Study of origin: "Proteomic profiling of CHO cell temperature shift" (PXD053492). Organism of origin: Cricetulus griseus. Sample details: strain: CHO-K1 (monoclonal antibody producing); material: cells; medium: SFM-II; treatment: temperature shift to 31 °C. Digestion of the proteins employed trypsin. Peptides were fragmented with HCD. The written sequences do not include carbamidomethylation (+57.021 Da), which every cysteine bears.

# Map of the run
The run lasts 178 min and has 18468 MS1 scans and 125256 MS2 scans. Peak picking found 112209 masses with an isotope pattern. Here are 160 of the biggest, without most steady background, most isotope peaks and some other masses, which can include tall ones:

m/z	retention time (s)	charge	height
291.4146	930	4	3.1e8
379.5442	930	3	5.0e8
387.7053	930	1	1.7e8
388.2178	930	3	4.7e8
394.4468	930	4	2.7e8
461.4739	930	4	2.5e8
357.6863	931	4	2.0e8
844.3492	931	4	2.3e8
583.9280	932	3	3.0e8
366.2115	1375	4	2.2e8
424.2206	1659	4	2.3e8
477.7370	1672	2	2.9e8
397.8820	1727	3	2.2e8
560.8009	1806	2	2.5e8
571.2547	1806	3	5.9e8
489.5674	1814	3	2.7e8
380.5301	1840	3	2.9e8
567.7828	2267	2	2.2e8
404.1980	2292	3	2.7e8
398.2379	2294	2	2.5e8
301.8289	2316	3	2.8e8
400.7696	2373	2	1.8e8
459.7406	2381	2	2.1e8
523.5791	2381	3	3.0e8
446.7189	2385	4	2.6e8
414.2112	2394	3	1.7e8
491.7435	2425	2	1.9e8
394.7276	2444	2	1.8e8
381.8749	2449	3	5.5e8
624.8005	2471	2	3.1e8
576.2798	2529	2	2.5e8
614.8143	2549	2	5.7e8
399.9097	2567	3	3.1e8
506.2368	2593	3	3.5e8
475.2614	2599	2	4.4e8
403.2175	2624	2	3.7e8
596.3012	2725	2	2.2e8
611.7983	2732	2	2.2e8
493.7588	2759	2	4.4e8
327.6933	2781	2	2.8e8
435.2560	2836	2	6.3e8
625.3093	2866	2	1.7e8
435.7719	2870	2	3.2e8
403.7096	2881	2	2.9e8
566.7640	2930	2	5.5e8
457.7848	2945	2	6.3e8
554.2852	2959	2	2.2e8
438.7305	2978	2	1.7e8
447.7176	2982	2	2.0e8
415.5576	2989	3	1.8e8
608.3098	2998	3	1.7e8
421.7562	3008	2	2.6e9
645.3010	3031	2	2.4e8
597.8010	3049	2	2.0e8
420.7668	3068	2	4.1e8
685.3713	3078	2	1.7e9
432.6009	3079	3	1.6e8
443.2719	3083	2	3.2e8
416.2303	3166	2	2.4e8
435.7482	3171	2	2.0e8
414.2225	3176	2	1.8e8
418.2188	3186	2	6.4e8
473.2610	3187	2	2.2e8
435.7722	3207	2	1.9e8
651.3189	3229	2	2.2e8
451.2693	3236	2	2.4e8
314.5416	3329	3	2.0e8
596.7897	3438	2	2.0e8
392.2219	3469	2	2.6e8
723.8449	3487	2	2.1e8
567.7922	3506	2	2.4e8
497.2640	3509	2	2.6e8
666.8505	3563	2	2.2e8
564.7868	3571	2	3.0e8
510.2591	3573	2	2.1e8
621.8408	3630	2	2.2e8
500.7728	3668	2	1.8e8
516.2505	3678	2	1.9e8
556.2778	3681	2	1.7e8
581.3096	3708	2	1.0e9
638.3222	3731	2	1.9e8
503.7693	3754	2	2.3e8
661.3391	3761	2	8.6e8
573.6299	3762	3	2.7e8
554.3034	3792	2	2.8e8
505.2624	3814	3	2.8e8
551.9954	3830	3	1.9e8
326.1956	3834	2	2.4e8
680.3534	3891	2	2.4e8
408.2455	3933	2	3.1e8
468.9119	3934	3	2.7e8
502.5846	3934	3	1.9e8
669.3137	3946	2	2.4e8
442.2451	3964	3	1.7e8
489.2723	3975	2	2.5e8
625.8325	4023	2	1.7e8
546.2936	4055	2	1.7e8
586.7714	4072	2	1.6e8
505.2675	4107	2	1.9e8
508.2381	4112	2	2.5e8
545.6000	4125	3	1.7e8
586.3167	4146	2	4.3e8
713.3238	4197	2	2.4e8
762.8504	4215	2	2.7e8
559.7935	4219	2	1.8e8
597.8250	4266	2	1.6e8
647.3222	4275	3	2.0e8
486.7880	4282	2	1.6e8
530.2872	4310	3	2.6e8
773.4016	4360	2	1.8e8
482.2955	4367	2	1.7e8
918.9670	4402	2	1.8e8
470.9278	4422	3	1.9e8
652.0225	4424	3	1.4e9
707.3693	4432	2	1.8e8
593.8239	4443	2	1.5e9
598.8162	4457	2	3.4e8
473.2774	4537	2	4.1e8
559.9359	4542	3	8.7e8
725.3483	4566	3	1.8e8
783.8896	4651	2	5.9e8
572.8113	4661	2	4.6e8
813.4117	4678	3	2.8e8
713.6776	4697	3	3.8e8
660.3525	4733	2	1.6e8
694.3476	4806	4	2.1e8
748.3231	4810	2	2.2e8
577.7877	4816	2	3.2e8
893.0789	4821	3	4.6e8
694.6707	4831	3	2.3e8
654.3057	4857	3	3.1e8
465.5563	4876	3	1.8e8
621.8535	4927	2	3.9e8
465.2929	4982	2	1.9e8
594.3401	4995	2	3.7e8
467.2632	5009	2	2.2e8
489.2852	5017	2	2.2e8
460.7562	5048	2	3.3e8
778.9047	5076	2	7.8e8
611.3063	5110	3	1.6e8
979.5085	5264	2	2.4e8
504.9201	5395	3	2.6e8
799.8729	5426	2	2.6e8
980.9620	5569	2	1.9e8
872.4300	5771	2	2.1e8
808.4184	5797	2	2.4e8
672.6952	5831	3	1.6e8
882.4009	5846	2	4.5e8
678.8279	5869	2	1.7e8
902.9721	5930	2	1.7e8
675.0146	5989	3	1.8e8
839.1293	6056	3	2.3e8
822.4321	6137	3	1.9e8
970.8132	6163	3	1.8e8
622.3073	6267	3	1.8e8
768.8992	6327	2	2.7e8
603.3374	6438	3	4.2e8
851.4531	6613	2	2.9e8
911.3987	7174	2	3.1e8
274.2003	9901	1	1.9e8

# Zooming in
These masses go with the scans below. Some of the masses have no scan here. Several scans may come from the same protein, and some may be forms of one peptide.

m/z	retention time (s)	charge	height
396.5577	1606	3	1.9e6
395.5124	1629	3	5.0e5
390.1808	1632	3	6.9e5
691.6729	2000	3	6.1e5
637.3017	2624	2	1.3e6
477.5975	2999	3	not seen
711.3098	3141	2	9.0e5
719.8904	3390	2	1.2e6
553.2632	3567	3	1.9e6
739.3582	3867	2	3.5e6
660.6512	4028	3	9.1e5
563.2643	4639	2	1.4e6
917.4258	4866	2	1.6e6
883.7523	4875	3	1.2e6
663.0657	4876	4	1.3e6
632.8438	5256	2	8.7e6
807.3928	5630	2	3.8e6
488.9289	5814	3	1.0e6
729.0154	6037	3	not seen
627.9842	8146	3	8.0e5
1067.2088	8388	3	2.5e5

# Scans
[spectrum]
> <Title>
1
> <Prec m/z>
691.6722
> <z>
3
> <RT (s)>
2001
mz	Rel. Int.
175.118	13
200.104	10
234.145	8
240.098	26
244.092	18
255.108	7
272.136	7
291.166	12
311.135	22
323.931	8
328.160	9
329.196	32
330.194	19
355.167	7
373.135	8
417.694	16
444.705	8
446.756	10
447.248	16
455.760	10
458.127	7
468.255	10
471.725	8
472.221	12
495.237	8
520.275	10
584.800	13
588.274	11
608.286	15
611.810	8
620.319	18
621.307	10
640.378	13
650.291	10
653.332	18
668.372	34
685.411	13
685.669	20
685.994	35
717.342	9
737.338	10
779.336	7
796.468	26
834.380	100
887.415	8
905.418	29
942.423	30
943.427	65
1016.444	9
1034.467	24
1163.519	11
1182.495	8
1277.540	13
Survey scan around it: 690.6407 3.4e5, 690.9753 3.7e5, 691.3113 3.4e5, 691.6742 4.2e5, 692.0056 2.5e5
Fragment annotation:
  234.145 y2 +SK
  291.166 y3 +G
  608.286 y6 +STE
  737.338 y7 +E
  834.380 y8 +P
  417.694 y8++
  905.418 y9 +A
  1034.467 y10 +E
  1163.519 y11 +E
  1277.540 y12 +N
  653.332 y18+++
  272.136 b2 +DR
  468.255 b4 +PV
  668.372 b6 +SL
  796.468 b7 +K
  455.760 b8++ +N
  520.275 b9++ +E
  584.800 b10++ +E
  620.319 b11++ +A
  887.415 y9-H2O
  444.705 y9-NH3++
  1016.444 y10-H2O
  255.108 b2-NH3
  446.756 b8-H2O++
  447.248 b8-NH3++
  611.810 b11-NH3++
  640.378 a6
  685.669 parent-H2O+++
  685.994 parent-NH3+++
  244.092 NE internal
  373.135 NEE internal
ID: DRPVSLKNEEAPESTEGSK (99%)

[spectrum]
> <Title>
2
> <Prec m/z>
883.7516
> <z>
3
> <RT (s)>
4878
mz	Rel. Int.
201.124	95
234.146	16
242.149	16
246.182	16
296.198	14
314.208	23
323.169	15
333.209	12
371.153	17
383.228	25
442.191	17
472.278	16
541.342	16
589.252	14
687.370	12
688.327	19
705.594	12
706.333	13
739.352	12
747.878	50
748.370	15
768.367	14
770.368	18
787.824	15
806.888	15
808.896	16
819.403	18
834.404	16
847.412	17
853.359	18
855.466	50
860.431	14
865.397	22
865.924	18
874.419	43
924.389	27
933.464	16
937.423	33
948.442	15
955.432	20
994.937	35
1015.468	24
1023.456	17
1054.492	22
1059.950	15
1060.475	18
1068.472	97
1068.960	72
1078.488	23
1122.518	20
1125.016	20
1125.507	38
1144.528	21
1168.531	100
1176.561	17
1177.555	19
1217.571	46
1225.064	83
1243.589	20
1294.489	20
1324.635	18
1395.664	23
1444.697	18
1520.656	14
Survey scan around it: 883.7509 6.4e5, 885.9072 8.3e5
Fragment annotation:
  234.146 y2 +SK
  333.209 y3 +V
  1015.468 y9
  1144.528 y10 +E
  1243.589 y11 +V
  937.423 y16++
  994.937 y17++ +D
  1068.472 y18++ +F
  1125.016 y19++ +L
  1168.531 y20++ +S
  1225.064 y21++ +L
  201.124 b2 +TV
  314.208 b3 +L
  1059.950 y18-NH3++
  296.198 b3-H2O
  383.228 b4-H2O
  808.896 b14-H2O++
ID: TVLSLFDEEEDKVEDQSNTHVSK (99%)

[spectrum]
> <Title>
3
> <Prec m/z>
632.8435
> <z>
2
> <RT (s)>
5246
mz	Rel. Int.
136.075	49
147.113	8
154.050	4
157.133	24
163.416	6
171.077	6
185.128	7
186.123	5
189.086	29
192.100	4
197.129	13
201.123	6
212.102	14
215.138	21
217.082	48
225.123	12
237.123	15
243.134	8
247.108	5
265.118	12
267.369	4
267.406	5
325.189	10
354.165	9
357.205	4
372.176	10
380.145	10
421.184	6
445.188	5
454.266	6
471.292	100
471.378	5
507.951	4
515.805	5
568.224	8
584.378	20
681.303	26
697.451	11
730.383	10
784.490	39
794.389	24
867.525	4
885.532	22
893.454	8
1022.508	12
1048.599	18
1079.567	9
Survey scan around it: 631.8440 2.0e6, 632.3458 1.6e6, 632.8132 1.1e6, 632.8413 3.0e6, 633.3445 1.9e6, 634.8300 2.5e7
Fragment annotation:
  147.113 y1 +K
  471.292 y4 +PNL
  584.378 y5 +I
  697.451 y6 +L
  784.490 y7 +S
  885.532 y8 +T
  1048.599 y9 +Y
  217.082 b2 +SE
  380.145 b3 +Y
  568.224 b5 +TS
  681.303 b6 +L
  794.389 b7 +I
  454.266 y4-NH3
  867.525 y8-H2O
  515.805 y9-H2O++
  189.086 a2
  201.123 SL internal
  212.102 PN internal
  237.123 YT-CO internal
  247.108 YT-H2O internal
  265.118 YT internal
  136.075 imm(Y)
ID: SEYTSLIPNLK (99%)

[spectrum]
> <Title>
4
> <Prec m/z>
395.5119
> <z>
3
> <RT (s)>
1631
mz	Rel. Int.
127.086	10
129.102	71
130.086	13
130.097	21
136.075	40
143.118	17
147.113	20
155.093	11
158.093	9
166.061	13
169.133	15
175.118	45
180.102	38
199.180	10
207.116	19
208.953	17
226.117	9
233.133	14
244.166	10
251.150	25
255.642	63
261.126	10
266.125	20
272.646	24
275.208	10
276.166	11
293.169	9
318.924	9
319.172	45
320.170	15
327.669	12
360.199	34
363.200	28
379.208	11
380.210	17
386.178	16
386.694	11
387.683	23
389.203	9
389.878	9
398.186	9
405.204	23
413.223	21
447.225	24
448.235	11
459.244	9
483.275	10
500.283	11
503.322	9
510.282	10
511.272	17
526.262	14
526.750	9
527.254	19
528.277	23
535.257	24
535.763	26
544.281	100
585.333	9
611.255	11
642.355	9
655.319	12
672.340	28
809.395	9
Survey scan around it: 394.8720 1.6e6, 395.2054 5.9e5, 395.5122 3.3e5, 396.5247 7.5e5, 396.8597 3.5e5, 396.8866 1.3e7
Fragment annotation:
  175.118 y1 +R
  276.166 y2 +T
  413.223 y3 +H
  207.116 y3++
  510.282 y4 +P
  255.642 y4++
  158.093 y1-NH3
  611.255 b6-CH4SO
ID: AGFHM[+15.9949]DPHTR (90%)
Further peaks fit a co-eluting peptide: IM[+15.9949]IHQPSGGAR/3 at m/z 394.87, with b2 261.126, y4 360.199, b4 511.272, y6 544.281, y7 672.340, y8 809.395

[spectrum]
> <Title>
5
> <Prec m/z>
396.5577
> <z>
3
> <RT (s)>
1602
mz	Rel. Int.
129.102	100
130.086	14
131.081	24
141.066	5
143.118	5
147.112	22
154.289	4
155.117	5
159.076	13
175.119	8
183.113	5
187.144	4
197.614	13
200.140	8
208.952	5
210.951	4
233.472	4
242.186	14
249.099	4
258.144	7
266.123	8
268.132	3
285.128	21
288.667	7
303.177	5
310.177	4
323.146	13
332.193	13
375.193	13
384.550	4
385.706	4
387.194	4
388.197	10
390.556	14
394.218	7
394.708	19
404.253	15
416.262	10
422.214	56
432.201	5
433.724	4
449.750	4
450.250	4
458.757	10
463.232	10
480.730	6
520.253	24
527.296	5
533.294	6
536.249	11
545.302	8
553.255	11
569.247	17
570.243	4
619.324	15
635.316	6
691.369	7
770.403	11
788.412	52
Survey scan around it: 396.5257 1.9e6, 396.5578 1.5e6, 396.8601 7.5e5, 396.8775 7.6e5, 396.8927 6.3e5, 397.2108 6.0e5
Fragment annotation:
  147.112 y1 +K
  404.253 y4 +SGL
  533.294 y5 +E
  691.369 y7 +GT
  788.412 y8 +P
  394.708 y8++
  458.757 y9++ +K
  159.076 b2 +GT
  129.102 y1-H2O
  130.086 y1-NH3
  242.186 y2-H2O
  258.144 y5-H2O++
  770.403 y8-H2O
  385.706 y8-H2O++
  449.750 y9-H2O++
  450.250 y9-NH3++
  141.066 b2-H2O
  131.081 a2
  390.556 parent-H2O+++
ID: GTLKPGTESGLK (99%)

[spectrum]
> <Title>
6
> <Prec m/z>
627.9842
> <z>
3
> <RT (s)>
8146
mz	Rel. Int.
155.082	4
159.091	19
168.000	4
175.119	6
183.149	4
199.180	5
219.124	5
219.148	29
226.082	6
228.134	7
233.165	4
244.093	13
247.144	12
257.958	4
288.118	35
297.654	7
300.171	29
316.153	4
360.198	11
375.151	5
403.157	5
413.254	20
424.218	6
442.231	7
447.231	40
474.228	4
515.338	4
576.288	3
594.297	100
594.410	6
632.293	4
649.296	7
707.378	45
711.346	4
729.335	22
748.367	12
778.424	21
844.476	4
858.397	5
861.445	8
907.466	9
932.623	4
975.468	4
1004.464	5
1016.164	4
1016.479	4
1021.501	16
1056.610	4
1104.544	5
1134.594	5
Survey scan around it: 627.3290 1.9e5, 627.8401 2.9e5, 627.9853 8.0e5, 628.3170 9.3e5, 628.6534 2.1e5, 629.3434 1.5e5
Fragment annotation:
  175.119 y1 +R
  360.198 y3 +AN
  447.231 y4 +S
  594.297 y5 +F
  297.654 y5++
  707.378 y6 +I
  778.424 y7 +A
  907.466 y8 +E
  1021.501 y9 +N
  1134.594 y10 +I
  247.144 b2 +VF
  649.296 b5 +WTD
  748.367 b6 +V
  861.445 b7 +I
  1104.544 b9 +NE
  576.288 y5-H2O
  1004.464 y9-NH3
  219.148 a2
  226.082 NE-H2O internal
  228.134 IN internal
  244.093 NE internal
  316.153 TDV internal
  442.231 DVIN internal
  159.091 imm(W)
ID: VFWTDVINEAIFSANR (99%)

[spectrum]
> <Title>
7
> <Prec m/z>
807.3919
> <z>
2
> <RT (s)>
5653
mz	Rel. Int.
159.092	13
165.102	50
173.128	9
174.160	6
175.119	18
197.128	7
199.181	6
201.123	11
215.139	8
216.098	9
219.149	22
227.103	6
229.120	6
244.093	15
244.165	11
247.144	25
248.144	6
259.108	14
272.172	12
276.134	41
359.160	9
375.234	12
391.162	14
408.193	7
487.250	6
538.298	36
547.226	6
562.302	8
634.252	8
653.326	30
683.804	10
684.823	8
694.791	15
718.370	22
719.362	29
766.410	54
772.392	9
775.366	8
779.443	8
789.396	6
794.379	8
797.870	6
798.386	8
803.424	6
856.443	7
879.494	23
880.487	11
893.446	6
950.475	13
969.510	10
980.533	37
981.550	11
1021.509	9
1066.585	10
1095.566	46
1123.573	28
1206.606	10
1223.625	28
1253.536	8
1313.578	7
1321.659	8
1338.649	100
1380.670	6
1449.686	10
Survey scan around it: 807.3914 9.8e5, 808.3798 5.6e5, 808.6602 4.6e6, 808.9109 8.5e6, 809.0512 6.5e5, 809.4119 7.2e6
Fragment annotation:
  175.119 y1 +R
  375.234 y3 +SL
  538.298 y4 +Y
  653.326 y5 +D
  766.410 y6 +L
  879.494 y7 +I
  980.533 y8 +T
  1095.566 y9 +D
  1223.625 y10 +Q
  1338.649 y11 +D
  276.134 b2 +FQ
  391.162 b3 +D
  634.252 b5 +QD
  1206.606 y10-NH3
  1449.686 y12-NH3
  259.108 b2-NH3
  798.386 parent-H2O++
  173.128 SL-CO internal
  197.128 TI-H2O internal
  201.123 SL internal
  215.139 TI internal
  216.098 QD-CO internal
  229.120 LD internal
  244.093 QD internal
ID: FQDQDTILDYSLR (99%)

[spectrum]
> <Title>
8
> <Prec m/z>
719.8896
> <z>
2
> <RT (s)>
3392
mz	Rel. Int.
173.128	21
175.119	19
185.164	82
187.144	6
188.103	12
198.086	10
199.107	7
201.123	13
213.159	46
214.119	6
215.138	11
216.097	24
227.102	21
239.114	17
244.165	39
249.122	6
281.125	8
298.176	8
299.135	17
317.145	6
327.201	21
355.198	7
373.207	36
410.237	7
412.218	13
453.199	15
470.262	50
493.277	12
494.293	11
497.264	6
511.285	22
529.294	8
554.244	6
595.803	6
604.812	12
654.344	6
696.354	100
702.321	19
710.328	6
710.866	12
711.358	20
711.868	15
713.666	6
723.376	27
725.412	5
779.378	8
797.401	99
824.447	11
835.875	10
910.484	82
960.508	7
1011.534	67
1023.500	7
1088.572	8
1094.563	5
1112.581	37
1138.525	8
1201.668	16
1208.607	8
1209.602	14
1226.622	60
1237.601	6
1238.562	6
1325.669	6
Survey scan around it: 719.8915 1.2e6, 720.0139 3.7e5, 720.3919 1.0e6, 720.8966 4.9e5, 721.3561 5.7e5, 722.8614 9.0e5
Fragment annotation:
  244.165 y2 +PK
  373.207 y3 +E
  470.262 y4 +P
  696.354 y6 +PE
  797.401 y7 +T
  910.484 y8 +I
  1011.534 y9 +T
  1112.581 y10 +T
  1226.622 y11 +N
  213.159 b2 +LV
  327.201 b3 +N
  529.294 b5 +TT
  355.198 y3-H2O
  497.264 y9-H2O++
  1094.563 y10-H2O
  1208.607 y11-H2O
  1209.602 y11-NH3
  604.812 y11-H2O++
  654.344 y12-H2O++
  410.237 b4-H2O
  511.285 b5-H2O
  725.412 b7-H2O
  185.164 a2
  187.144 TI-CO internal
  188.103 NT-CO internal
  198.086 NT-H2O internal
  199.107 TP internal
  214.119 VN internal
  215.138 TI internal
  216.097 NT internal
  227.102 PE internal
  299.135 NTT-H2O internal
  317.145 NTT internal
  453.199 PEPE internal
ID: LVNTTITPEPEPK (99%)

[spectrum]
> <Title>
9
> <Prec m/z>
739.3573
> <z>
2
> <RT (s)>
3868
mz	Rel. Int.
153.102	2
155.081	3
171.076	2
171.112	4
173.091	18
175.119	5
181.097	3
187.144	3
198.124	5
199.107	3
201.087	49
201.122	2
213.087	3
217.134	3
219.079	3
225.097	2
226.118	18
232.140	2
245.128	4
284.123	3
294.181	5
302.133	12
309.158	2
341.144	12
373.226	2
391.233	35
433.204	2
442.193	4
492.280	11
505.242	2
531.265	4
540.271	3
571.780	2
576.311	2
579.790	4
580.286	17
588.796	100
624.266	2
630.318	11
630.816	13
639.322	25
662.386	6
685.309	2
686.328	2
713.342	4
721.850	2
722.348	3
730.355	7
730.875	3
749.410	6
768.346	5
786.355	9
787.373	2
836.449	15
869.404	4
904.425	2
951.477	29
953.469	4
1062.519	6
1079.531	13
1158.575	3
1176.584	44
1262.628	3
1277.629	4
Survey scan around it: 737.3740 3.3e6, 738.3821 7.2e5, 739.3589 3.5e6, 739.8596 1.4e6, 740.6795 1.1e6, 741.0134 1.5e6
Fragment annotation:
  294.181 y2 +FK
  391.233 y3 +P
  492.280 y4 +T
  662.386 y6 +GL
  749.410 y7 +S
  836.449 y8 +S
  951.477 y9 +D
  1079.531 y10 +Q
  540.271 y10++
  1176.584 y11 +P
  588.796 y11++
  1277.629 y12 +T
  639.322 y12++
  201.087 b2 +AE
  302.133 b3 +T
  531.265 y10-H2O++
  1158.575 y11-H2O
  579.790 y11-H2O++
  580.286 y11-NH3++
  630.318 y12-H2O++
  284.123 b3-H2O
  624.266 b6-H2O
  173.091 a2
  730.355 parent-H2O++
  171.112 GL internal
  181.097 TP-H2O internal
  198.124 PQ-CO internal
  199.107 TP internal
  217.134 PF-CO internal
  226.118 PQ internal
  245.128 PF internal
  341.144 PQD internal
  442.193 TPQD internal
  630.816 y12-H2O++ isotope
ID: AETPQDSSGLTPFK (99%)

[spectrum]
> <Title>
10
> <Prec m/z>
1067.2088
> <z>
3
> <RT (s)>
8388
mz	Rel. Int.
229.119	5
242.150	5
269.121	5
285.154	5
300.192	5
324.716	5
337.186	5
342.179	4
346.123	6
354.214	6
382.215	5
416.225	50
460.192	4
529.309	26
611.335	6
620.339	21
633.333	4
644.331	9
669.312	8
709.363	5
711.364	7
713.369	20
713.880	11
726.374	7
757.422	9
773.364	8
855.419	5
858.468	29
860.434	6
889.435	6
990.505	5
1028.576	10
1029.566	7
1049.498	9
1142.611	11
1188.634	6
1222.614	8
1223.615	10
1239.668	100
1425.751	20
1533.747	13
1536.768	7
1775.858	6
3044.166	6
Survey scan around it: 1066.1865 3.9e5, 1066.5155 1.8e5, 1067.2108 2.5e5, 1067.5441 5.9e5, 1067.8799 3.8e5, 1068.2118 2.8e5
Fragment annotation:
  416.225 y4
  529.309 y5 +I
  644.331 y6 +D
  757.422 y7 +L
  858.468 y8 +T
  1028.576 y10 +GI
  1142.611 y11 +N
  1239.668 y12 +P
  620.339 y12++
  1425.751 y13 +W
  713.369 y13++
  342.179 b4
  726.374 b8
  889.435 b9 +Y
  1188.634 b12 +SLV
  1533.747 b15 +TED
  611.335 y12-H2O++
  1536.768 y14-NH3
  709.363 b8-NH3
  229.119 DI internal
  242.150 IQ internal
  285.154 GLN internal
  300.192 SLV internal
  346.123 TED internal
ID: GGLNGVDIYSLVTEDIQWPNGITLDIPSGR (90%)

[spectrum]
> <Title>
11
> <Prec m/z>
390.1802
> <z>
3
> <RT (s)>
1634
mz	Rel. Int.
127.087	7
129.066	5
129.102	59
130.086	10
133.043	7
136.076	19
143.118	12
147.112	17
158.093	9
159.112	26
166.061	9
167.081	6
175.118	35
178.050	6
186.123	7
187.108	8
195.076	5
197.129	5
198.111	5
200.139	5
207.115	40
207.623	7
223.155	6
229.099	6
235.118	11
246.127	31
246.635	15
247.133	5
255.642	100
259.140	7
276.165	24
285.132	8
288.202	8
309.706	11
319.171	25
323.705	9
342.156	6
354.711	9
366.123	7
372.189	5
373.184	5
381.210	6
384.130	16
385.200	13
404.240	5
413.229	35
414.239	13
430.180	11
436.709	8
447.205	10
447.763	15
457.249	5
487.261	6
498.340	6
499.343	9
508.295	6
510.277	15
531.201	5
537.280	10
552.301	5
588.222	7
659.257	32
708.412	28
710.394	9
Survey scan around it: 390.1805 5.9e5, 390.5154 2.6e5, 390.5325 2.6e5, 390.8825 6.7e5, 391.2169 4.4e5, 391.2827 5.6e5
Against scan 4, the neutral mass is about 16.00 Da lighter. Shared peaks include scan 4's y1, y2, y3, y3++, y4 and y4++.
Fragment annotation:
  175.118 y1 +R
  276.165 y2 +T
  413.229 y3 +H
  207.115 y3++
  510.277 y4 +P
  255.642 y4++
  447.205 y7++ +HMD
  129.066 b2 +AG
  659.257 b6
  158.093 y1-NH3
  259.140 y2-NH3
  198.111 y3-H2O++
  246.635 y4-H2O++
  342.156 GFH internal
  384.130 HMD internal
  531.201 FHMD internal
ID: AGFHMDPHTR (99%)

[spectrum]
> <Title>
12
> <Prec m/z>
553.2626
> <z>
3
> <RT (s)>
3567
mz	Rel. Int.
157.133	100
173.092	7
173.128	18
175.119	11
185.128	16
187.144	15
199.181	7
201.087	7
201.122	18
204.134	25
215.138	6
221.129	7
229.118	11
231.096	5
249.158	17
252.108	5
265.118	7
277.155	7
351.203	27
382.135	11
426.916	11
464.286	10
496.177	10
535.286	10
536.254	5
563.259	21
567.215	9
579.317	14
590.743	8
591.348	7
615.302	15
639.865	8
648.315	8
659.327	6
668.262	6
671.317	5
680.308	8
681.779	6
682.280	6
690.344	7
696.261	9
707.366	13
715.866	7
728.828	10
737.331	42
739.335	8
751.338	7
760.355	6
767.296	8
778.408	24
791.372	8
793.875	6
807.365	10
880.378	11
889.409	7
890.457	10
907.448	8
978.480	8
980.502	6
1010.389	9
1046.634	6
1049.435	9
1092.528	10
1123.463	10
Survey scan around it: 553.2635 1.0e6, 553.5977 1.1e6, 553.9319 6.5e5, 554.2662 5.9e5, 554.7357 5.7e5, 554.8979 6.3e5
Fragment annotation:
  204.134 y2 +GK
  351.203 y3 +F
  464.286 y4 +I
  579.317 y5 +D
  707.366 y6 +Q
  778.408 y7 +A
  907.448 y8 +E
  978.480 y9 +A
  1092.528 y10 +N
  615.302 y11++ +H
  737.331 y13++ +DE
  793.875 y14++ +I
  185.128 b2 +AI
  680.308 b6
  751.338 b7 +A
  880.378 b8 +E
  690.344 y6-NH3
  671.317 y12-NH3++
  728.828 y13-NH3++
  157.133 a2
  173.092 AE-CO internal
  201.087 AE internal
  201.122 ID-CO internal
  229.118 ID internal
  252.108 HN internal
  382.135 DEH internal
  496.177 DEHN internal
ID: AIDEHNAEAQDIFGK (99%)

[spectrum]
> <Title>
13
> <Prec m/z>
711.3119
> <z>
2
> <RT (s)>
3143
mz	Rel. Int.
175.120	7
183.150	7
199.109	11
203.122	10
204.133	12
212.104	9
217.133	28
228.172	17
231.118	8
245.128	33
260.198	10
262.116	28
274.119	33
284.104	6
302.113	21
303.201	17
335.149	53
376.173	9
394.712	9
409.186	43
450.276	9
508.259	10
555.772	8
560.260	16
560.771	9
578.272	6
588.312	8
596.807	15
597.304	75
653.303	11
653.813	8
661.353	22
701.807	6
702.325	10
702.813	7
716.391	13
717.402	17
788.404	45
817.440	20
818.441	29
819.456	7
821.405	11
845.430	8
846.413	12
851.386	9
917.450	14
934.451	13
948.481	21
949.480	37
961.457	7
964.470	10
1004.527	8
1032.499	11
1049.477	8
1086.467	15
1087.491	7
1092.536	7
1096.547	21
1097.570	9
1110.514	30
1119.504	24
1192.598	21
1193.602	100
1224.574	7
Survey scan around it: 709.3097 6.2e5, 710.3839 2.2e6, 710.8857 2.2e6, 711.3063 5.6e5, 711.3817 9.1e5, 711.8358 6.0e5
Fragment annotation:
  175.120 y1 +R
  335.149 y2 +C
  578.272 y4 +KD
  788.404 y6 +PI
  394.712 y6++
  917.450 y7 +E
  1119.504 y9 +SD
  560.260 y9++
  653.303 y10++ +W
  302.113 b2 +DW
  1086.467 b9
  284.104 b2-H2O
  274.119 a2
  701.807 parent-H2O++
ID: DWSDEPIKDCR at M+1 (99%)

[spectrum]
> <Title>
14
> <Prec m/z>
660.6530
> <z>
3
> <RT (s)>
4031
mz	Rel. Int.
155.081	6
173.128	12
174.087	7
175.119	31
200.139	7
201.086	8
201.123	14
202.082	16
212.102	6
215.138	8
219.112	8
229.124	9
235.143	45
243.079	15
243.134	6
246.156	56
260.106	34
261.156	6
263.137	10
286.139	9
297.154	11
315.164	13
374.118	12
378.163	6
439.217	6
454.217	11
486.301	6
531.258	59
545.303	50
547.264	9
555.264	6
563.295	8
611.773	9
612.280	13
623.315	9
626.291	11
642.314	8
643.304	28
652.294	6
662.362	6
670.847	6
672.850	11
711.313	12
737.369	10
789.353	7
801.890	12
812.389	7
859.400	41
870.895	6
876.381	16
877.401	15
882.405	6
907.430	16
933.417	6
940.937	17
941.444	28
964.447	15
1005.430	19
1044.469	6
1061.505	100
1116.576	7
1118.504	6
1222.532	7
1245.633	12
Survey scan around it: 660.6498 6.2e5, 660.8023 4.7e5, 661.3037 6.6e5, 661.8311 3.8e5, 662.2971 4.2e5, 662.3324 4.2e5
Fragment annotation:
  547.264 y5
  1116.576 y10
  1245.633 y11 +E
  623.315 y11++
  672.850 y12++ +V
  737.369 y13++ +E
  801.890 y14++ +E
  859.400 y15++ +D
  940.937 y16++ +Y
  263.137 b2 +VY
  378.163 b3 +D
  235.143 a2
  941.444 y16++ isotope
ID: VYDEEVEEQALKAEAEK (99%)

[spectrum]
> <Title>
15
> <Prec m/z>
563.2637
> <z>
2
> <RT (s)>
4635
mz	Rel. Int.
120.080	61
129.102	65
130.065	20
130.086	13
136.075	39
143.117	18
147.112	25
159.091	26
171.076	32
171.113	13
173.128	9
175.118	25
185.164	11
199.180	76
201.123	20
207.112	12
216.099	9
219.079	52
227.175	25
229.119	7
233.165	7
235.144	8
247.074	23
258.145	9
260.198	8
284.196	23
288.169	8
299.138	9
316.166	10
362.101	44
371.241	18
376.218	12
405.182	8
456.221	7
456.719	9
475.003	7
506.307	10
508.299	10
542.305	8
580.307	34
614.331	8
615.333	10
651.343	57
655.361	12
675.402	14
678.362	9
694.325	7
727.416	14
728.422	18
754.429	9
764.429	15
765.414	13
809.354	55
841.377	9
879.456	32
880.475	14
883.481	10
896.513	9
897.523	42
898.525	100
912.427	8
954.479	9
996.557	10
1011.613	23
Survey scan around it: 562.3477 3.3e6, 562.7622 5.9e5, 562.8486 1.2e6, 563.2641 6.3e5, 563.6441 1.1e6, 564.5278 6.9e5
Fragment annotation:
  147.112 y1 +K
  376.218 y3 +TQ
  580.307 y5 +GF
  651.343 y6 +A
  764.429 y7 +I
  879.456 y8 +D
  247.074 b2 +DM
  362.101 b3 +D
  129.102 y1-H2O
  130.086 y1-NH3
  258.145 y2-NH3
  219.079 a2
  120.080 imm(F)
ID: DMDIAGFTQK (99%)
Further peaks fit a co-eluting peptide: KTYGEILEVFHPVR/3 at m/z 563.31, with y1 175.118, y3 371.241, y4 508.299, y5 655.361, y6 754.429, y7 883.481, y8 996.557

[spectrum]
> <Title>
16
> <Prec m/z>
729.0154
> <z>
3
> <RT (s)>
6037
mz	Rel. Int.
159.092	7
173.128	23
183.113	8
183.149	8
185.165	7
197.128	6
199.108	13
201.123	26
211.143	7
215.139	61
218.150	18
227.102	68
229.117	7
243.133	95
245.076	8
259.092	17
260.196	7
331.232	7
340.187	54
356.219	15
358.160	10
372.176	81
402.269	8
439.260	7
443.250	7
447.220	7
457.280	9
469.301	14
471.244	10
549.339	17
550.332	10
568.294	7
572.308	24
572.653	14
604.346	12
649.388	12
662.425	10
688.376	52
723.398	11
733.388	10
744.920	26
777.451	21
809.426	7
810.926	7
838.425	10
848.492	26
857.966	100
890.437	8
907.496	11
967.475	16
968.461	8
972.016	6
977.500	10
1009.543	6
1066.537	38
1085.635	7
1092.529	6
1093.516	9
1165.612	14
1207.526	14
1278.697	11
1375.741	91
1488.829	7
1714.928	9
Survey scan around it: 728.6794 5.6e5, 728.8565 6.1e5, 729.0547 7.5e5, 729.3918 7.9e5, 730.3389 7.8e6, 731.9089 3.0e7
Fragment annotation:
  218.150 y2 +AK
  331.232 y3 +I
  402.269 y4 +A
  549.339 y5 +F
  662.425 y6 +L
  777.451 y7 +D
  848.492 y8 +A
  457.280 b4
  604.346 b5 +F
  733.388 b6 +E
  1207.526 b10
  201.123 y2-NH3
  439.260 b4-H2O
ID: KTNLFEEDDDEADLFAIAK at M+1 (90%)

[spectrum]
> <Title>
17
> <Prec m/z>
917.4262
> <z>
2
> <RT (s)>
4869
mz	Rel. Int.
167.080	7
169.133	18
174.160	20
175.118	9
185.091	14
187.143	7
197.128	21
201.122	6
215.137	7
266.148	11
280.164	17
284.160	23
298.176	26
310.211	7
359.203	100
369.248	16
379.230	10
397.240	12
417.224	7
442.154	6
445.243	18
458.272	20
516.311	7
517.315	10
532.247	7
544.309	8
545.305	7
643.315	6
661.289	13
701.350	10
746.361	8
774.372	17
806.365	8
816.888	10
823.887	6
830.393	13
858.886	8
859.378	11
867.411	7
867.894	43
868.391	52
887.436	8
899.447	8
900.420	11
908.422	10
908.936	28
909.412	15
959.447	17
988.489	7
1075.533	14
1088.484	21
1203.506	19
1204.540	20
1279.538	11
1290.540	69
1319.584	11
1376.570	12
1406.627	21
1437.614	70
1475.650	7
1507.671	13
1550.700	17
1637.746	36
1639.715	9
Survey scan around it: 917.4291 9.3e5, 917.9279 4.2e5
Fragment annotation:
  175.118 y1 +R
  359.203 y3 +PS
  458.272 y4 +V
  701.350 y6 +NE
  830.393 y7 +E
  959.447 y8 +E
  1088.484 y9 +E
  1203.506 y10 +D
  1290.540 y11 +S
  1437.614 y12 +F
  1550.700 y13 +L
  1637.746 y14 +S
  867.894 y15++ +P
  197.128 b2 +VP
  284.160 b3 +S
  397.240 b4 +L
  544.309 b5 +F
  746.361 b7 +SD
  1376.570 b12
  1475.650 b13 +V
  858.886 y15-H2O++
  859.378 y15-NH3++
  266.148 b3-H2O
  379.230 b4-H2O
  169.133 a2
  369.248 a4
  908.422 parent-H2O++
  167.080 PS-H2O internal
  185.091 PS internal
  201.122 SL internal
  280.164 PSL-H2O internal
  298.176 PSL internal
  445.243 PSLF internal
  868.391 y15++ isotope
ID: VPSLFSDEEENEVPSR (99%)
Further peaks fit a co-eluting peptide: LTLTSDESTLIEDGNAR/2 at m/z 917.95, with b2 215.137, y5 532.247, y6 661.289, y7 774.372, y10 1075.533, y13 1406.627

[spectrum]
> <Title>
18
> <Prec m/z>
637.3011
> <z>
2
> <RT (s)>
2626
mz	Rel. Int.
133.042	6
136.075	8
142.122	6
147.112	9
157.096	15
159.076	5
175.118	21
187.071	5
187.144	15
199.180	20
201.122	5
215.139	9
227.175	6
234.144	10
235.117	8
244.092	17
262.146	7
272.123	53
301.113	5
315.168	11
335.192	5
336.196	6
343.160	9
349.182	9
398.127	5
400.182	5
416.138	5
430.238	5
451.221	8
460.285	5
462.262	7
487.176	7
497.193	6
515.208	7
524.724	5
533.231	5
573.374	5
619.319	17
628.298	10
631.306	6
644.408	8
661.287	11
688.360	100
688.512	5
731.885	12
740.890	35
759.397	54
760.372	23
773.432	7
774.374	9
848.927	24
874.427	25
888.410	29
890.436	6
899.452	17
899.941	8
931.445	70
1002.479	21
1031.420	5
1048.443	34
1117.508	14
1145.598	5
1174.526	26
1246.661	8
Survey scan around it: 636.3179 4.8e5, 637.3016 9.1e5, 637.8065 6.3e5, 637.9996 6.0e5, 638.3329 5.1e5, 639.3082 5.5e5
Fragment annotation:
  175.118 y1 +R
  349.182 y3 +SS
  462.262 y4 +L
  688.360 y6 +PE
  759.397 y7 +A
  874.427 y8 +D
  931.445 y9 +G
  1002.479 y10 +A
  1117.508 y11 +D
  1174.526 y12 +G
  157.096 b2 +VG
  272.123 b3 +D
  343.160 b4 +A
  400.182 b5 +G
  515.208 b6 +D
  497.193 b6-H2O
  315.168 a4
  628.298 parent-H2O++
  159.076 DA-CO internal
  187.071 DA internal
  201.122 LS internal
  244.092 GDA internal
  301.113 GDAG internal
ID: VGDAGDAPELSSR (99%)
Further peaks fit a co-eluting peptide: LTSEPHTEDKEALATIR/3 at m/z 637.66, with b2 215.139, y4 460.285, y5 573.374, y6 644.408, y11 1246.661

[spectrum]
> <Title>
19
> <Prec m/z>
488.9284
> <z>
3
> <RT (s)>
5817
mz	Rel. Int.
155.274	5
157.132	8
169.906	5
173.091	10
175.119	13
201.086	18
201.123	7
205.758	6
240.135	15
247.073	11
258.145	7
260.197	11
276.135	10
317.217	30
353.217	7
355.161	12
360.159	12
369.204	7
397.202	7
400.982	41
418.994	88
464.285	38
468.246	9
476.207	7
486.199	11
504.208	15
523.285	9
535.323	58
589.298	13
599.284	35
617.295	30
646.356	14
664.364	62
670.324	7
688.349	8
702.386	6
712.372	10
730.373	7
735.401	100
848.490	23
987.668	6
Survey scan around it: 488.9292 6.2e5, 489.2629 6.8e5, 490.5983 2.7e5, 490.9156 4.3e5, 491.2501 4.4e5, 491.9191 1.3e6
Fragment annotation:
  260.197 y2 +LK
  317.217 y3 +G
  464.285 y4 +F
  535.323 y5 +A
  664.364 y6 +E
  735.401 y7 +A
  848.490 y8 +L
  258.145 b2 +EK
  504.208 b4 +DM
  617.295 b5 +L
  730.373 b6 +L
  646.356 y6-H2O
  240.135 b2-H2O
  355.161 b3-H2O
  486.199 b4-H2O
  599.284 b5-H2O
  712.372 b6-H2O
  589.298 a5
  702.386 a6
  173.091 AE-CO internal
  201.086 AE internal
  247.073 DM internal
  276.135 AFG internal
  360.159 DML internal
ID: EKDMLLAEAFGLK (99%)

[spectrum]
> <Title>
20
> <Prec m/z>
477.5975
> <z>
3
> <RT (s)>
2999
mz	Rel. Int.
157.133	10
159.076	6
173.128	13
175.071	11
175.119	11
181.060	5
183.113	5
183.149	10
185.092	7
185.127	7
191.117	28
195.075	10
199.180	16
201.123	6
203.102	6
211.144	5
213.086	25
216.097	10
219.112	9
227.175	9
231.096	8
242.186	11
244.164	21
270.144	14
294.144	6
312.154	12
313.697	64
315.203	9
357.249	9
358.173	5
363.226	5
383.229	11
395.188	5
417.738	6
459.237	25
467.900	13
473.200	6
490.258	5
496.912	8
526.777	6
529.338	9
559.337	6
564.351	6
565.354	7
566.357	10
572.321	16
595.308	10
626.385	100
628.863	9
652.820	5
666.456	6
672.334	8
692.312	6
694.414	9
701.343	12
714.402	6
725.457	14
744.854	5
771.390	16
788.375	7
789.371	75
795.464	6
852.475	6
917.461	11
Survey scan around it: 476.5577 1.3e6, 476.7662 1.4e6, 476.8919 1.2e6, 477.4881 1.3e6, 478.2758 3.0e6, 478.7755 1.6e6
Fragment annotation:
  175.119 y1 +R
  490.258 y4 +SVE
  692.312 y6 +SD
  789.371 y7 +P
  395.188 y7++
  917.461 y8 +K
  459.237 y8++
  572.321 y10++ +LI
  628.863 y11++ +I
  175.071 b2 +SS
  294.144 y5-H2O++
  270.144 b3-H2O
  383.229 b4-H2O
ID: SSILIKPSDSVER (99%)

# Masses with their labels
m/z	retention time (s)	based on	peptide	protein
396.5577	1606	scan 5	GTLKPGTESGLK	Luzp1
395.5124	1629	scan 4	AGFHM[+15.9949]DPHTR	LDLR
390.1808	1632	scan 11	AGFHMDPHTR	LDLR
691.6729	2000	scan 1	DRPVSLKNEEAPESTEGSK	Washc2
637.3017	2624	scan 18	VGDAGDAPELSSR	Luzp1
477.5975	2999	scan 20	SSILIKPSDSVER	Luzp1
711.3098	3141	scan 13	DWSDEPIKDCR at M+1	LDLR
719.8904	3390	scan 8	LVNTTITPEPEPK	Luzp1
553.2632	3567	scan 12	AIDEHNAEAQDIFGK	Kinesin-like protein KIF11 (A0A9J7HDL4)
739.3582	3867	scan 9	AETPQDSSGLTPFK	Washc2
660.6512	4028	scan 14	VYDEEVEEQALKAEAEK	Washc2
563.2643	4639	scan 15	DMDIAGFTQK	Myo18a
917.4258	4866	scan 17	VPSLFSDEEENEVPSR	Washc2
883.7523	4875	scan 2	TVLSLFDEEEDKVEDQSNTHVSK	Washc2
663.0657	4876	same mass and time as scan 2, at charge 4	TVLSLFDEEEDKVEDQSNTHVSK	Washc2
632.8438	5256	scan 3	SEYTSLIPNLK	LDLR
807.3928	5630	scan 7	FQDQDTILDYSLR	Nudt1
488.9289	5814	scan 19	EKDMLLAEAFGLK	Myo18a
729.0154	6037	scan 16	KTNLFEEDDDEADLFAIAK at M+1	Washc2
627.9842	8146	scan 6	VFWTDVINEAIFSANR	LDLR
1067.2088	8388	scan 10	GGLNGVDIYSLVTEDIQWPNGITLDIPSGR	LDLR

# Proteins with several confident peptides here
- Scans 1, 2, 9, 14, 16 and 17: 6 peptides of WASH complex subunit 2 (Washc2, Q91Y25). These scans cover residues 98-114, 643-661, 705-720, 775-797, 883-901 and 908-921 of its 1317 residues.
- Scans 3, 4, 6, 10, 11 and 13: 5 peptides of Low-density lipoprotein receptor (LDLR, P35950). These scans cover residues 305-315, 382-391, 418-428, 545-574 and 618-633 of its 862 residues.
- Scans 5, 8, 18 and 20: 4 peptides of Leucine zipper protein 1 (Luzp1, A0A3L7I8J7). These scans cover residues 490-501, 672-684, 875-887 and 974-986 of its 1069 residues.
- Scans 15 and 19: 2 peptides of Unconventional myosin-XVIIIa (Myo18a, A0A9J7H4R5). These scans cover residues 1535-1547 and 1554-1563 of its 2488 residues.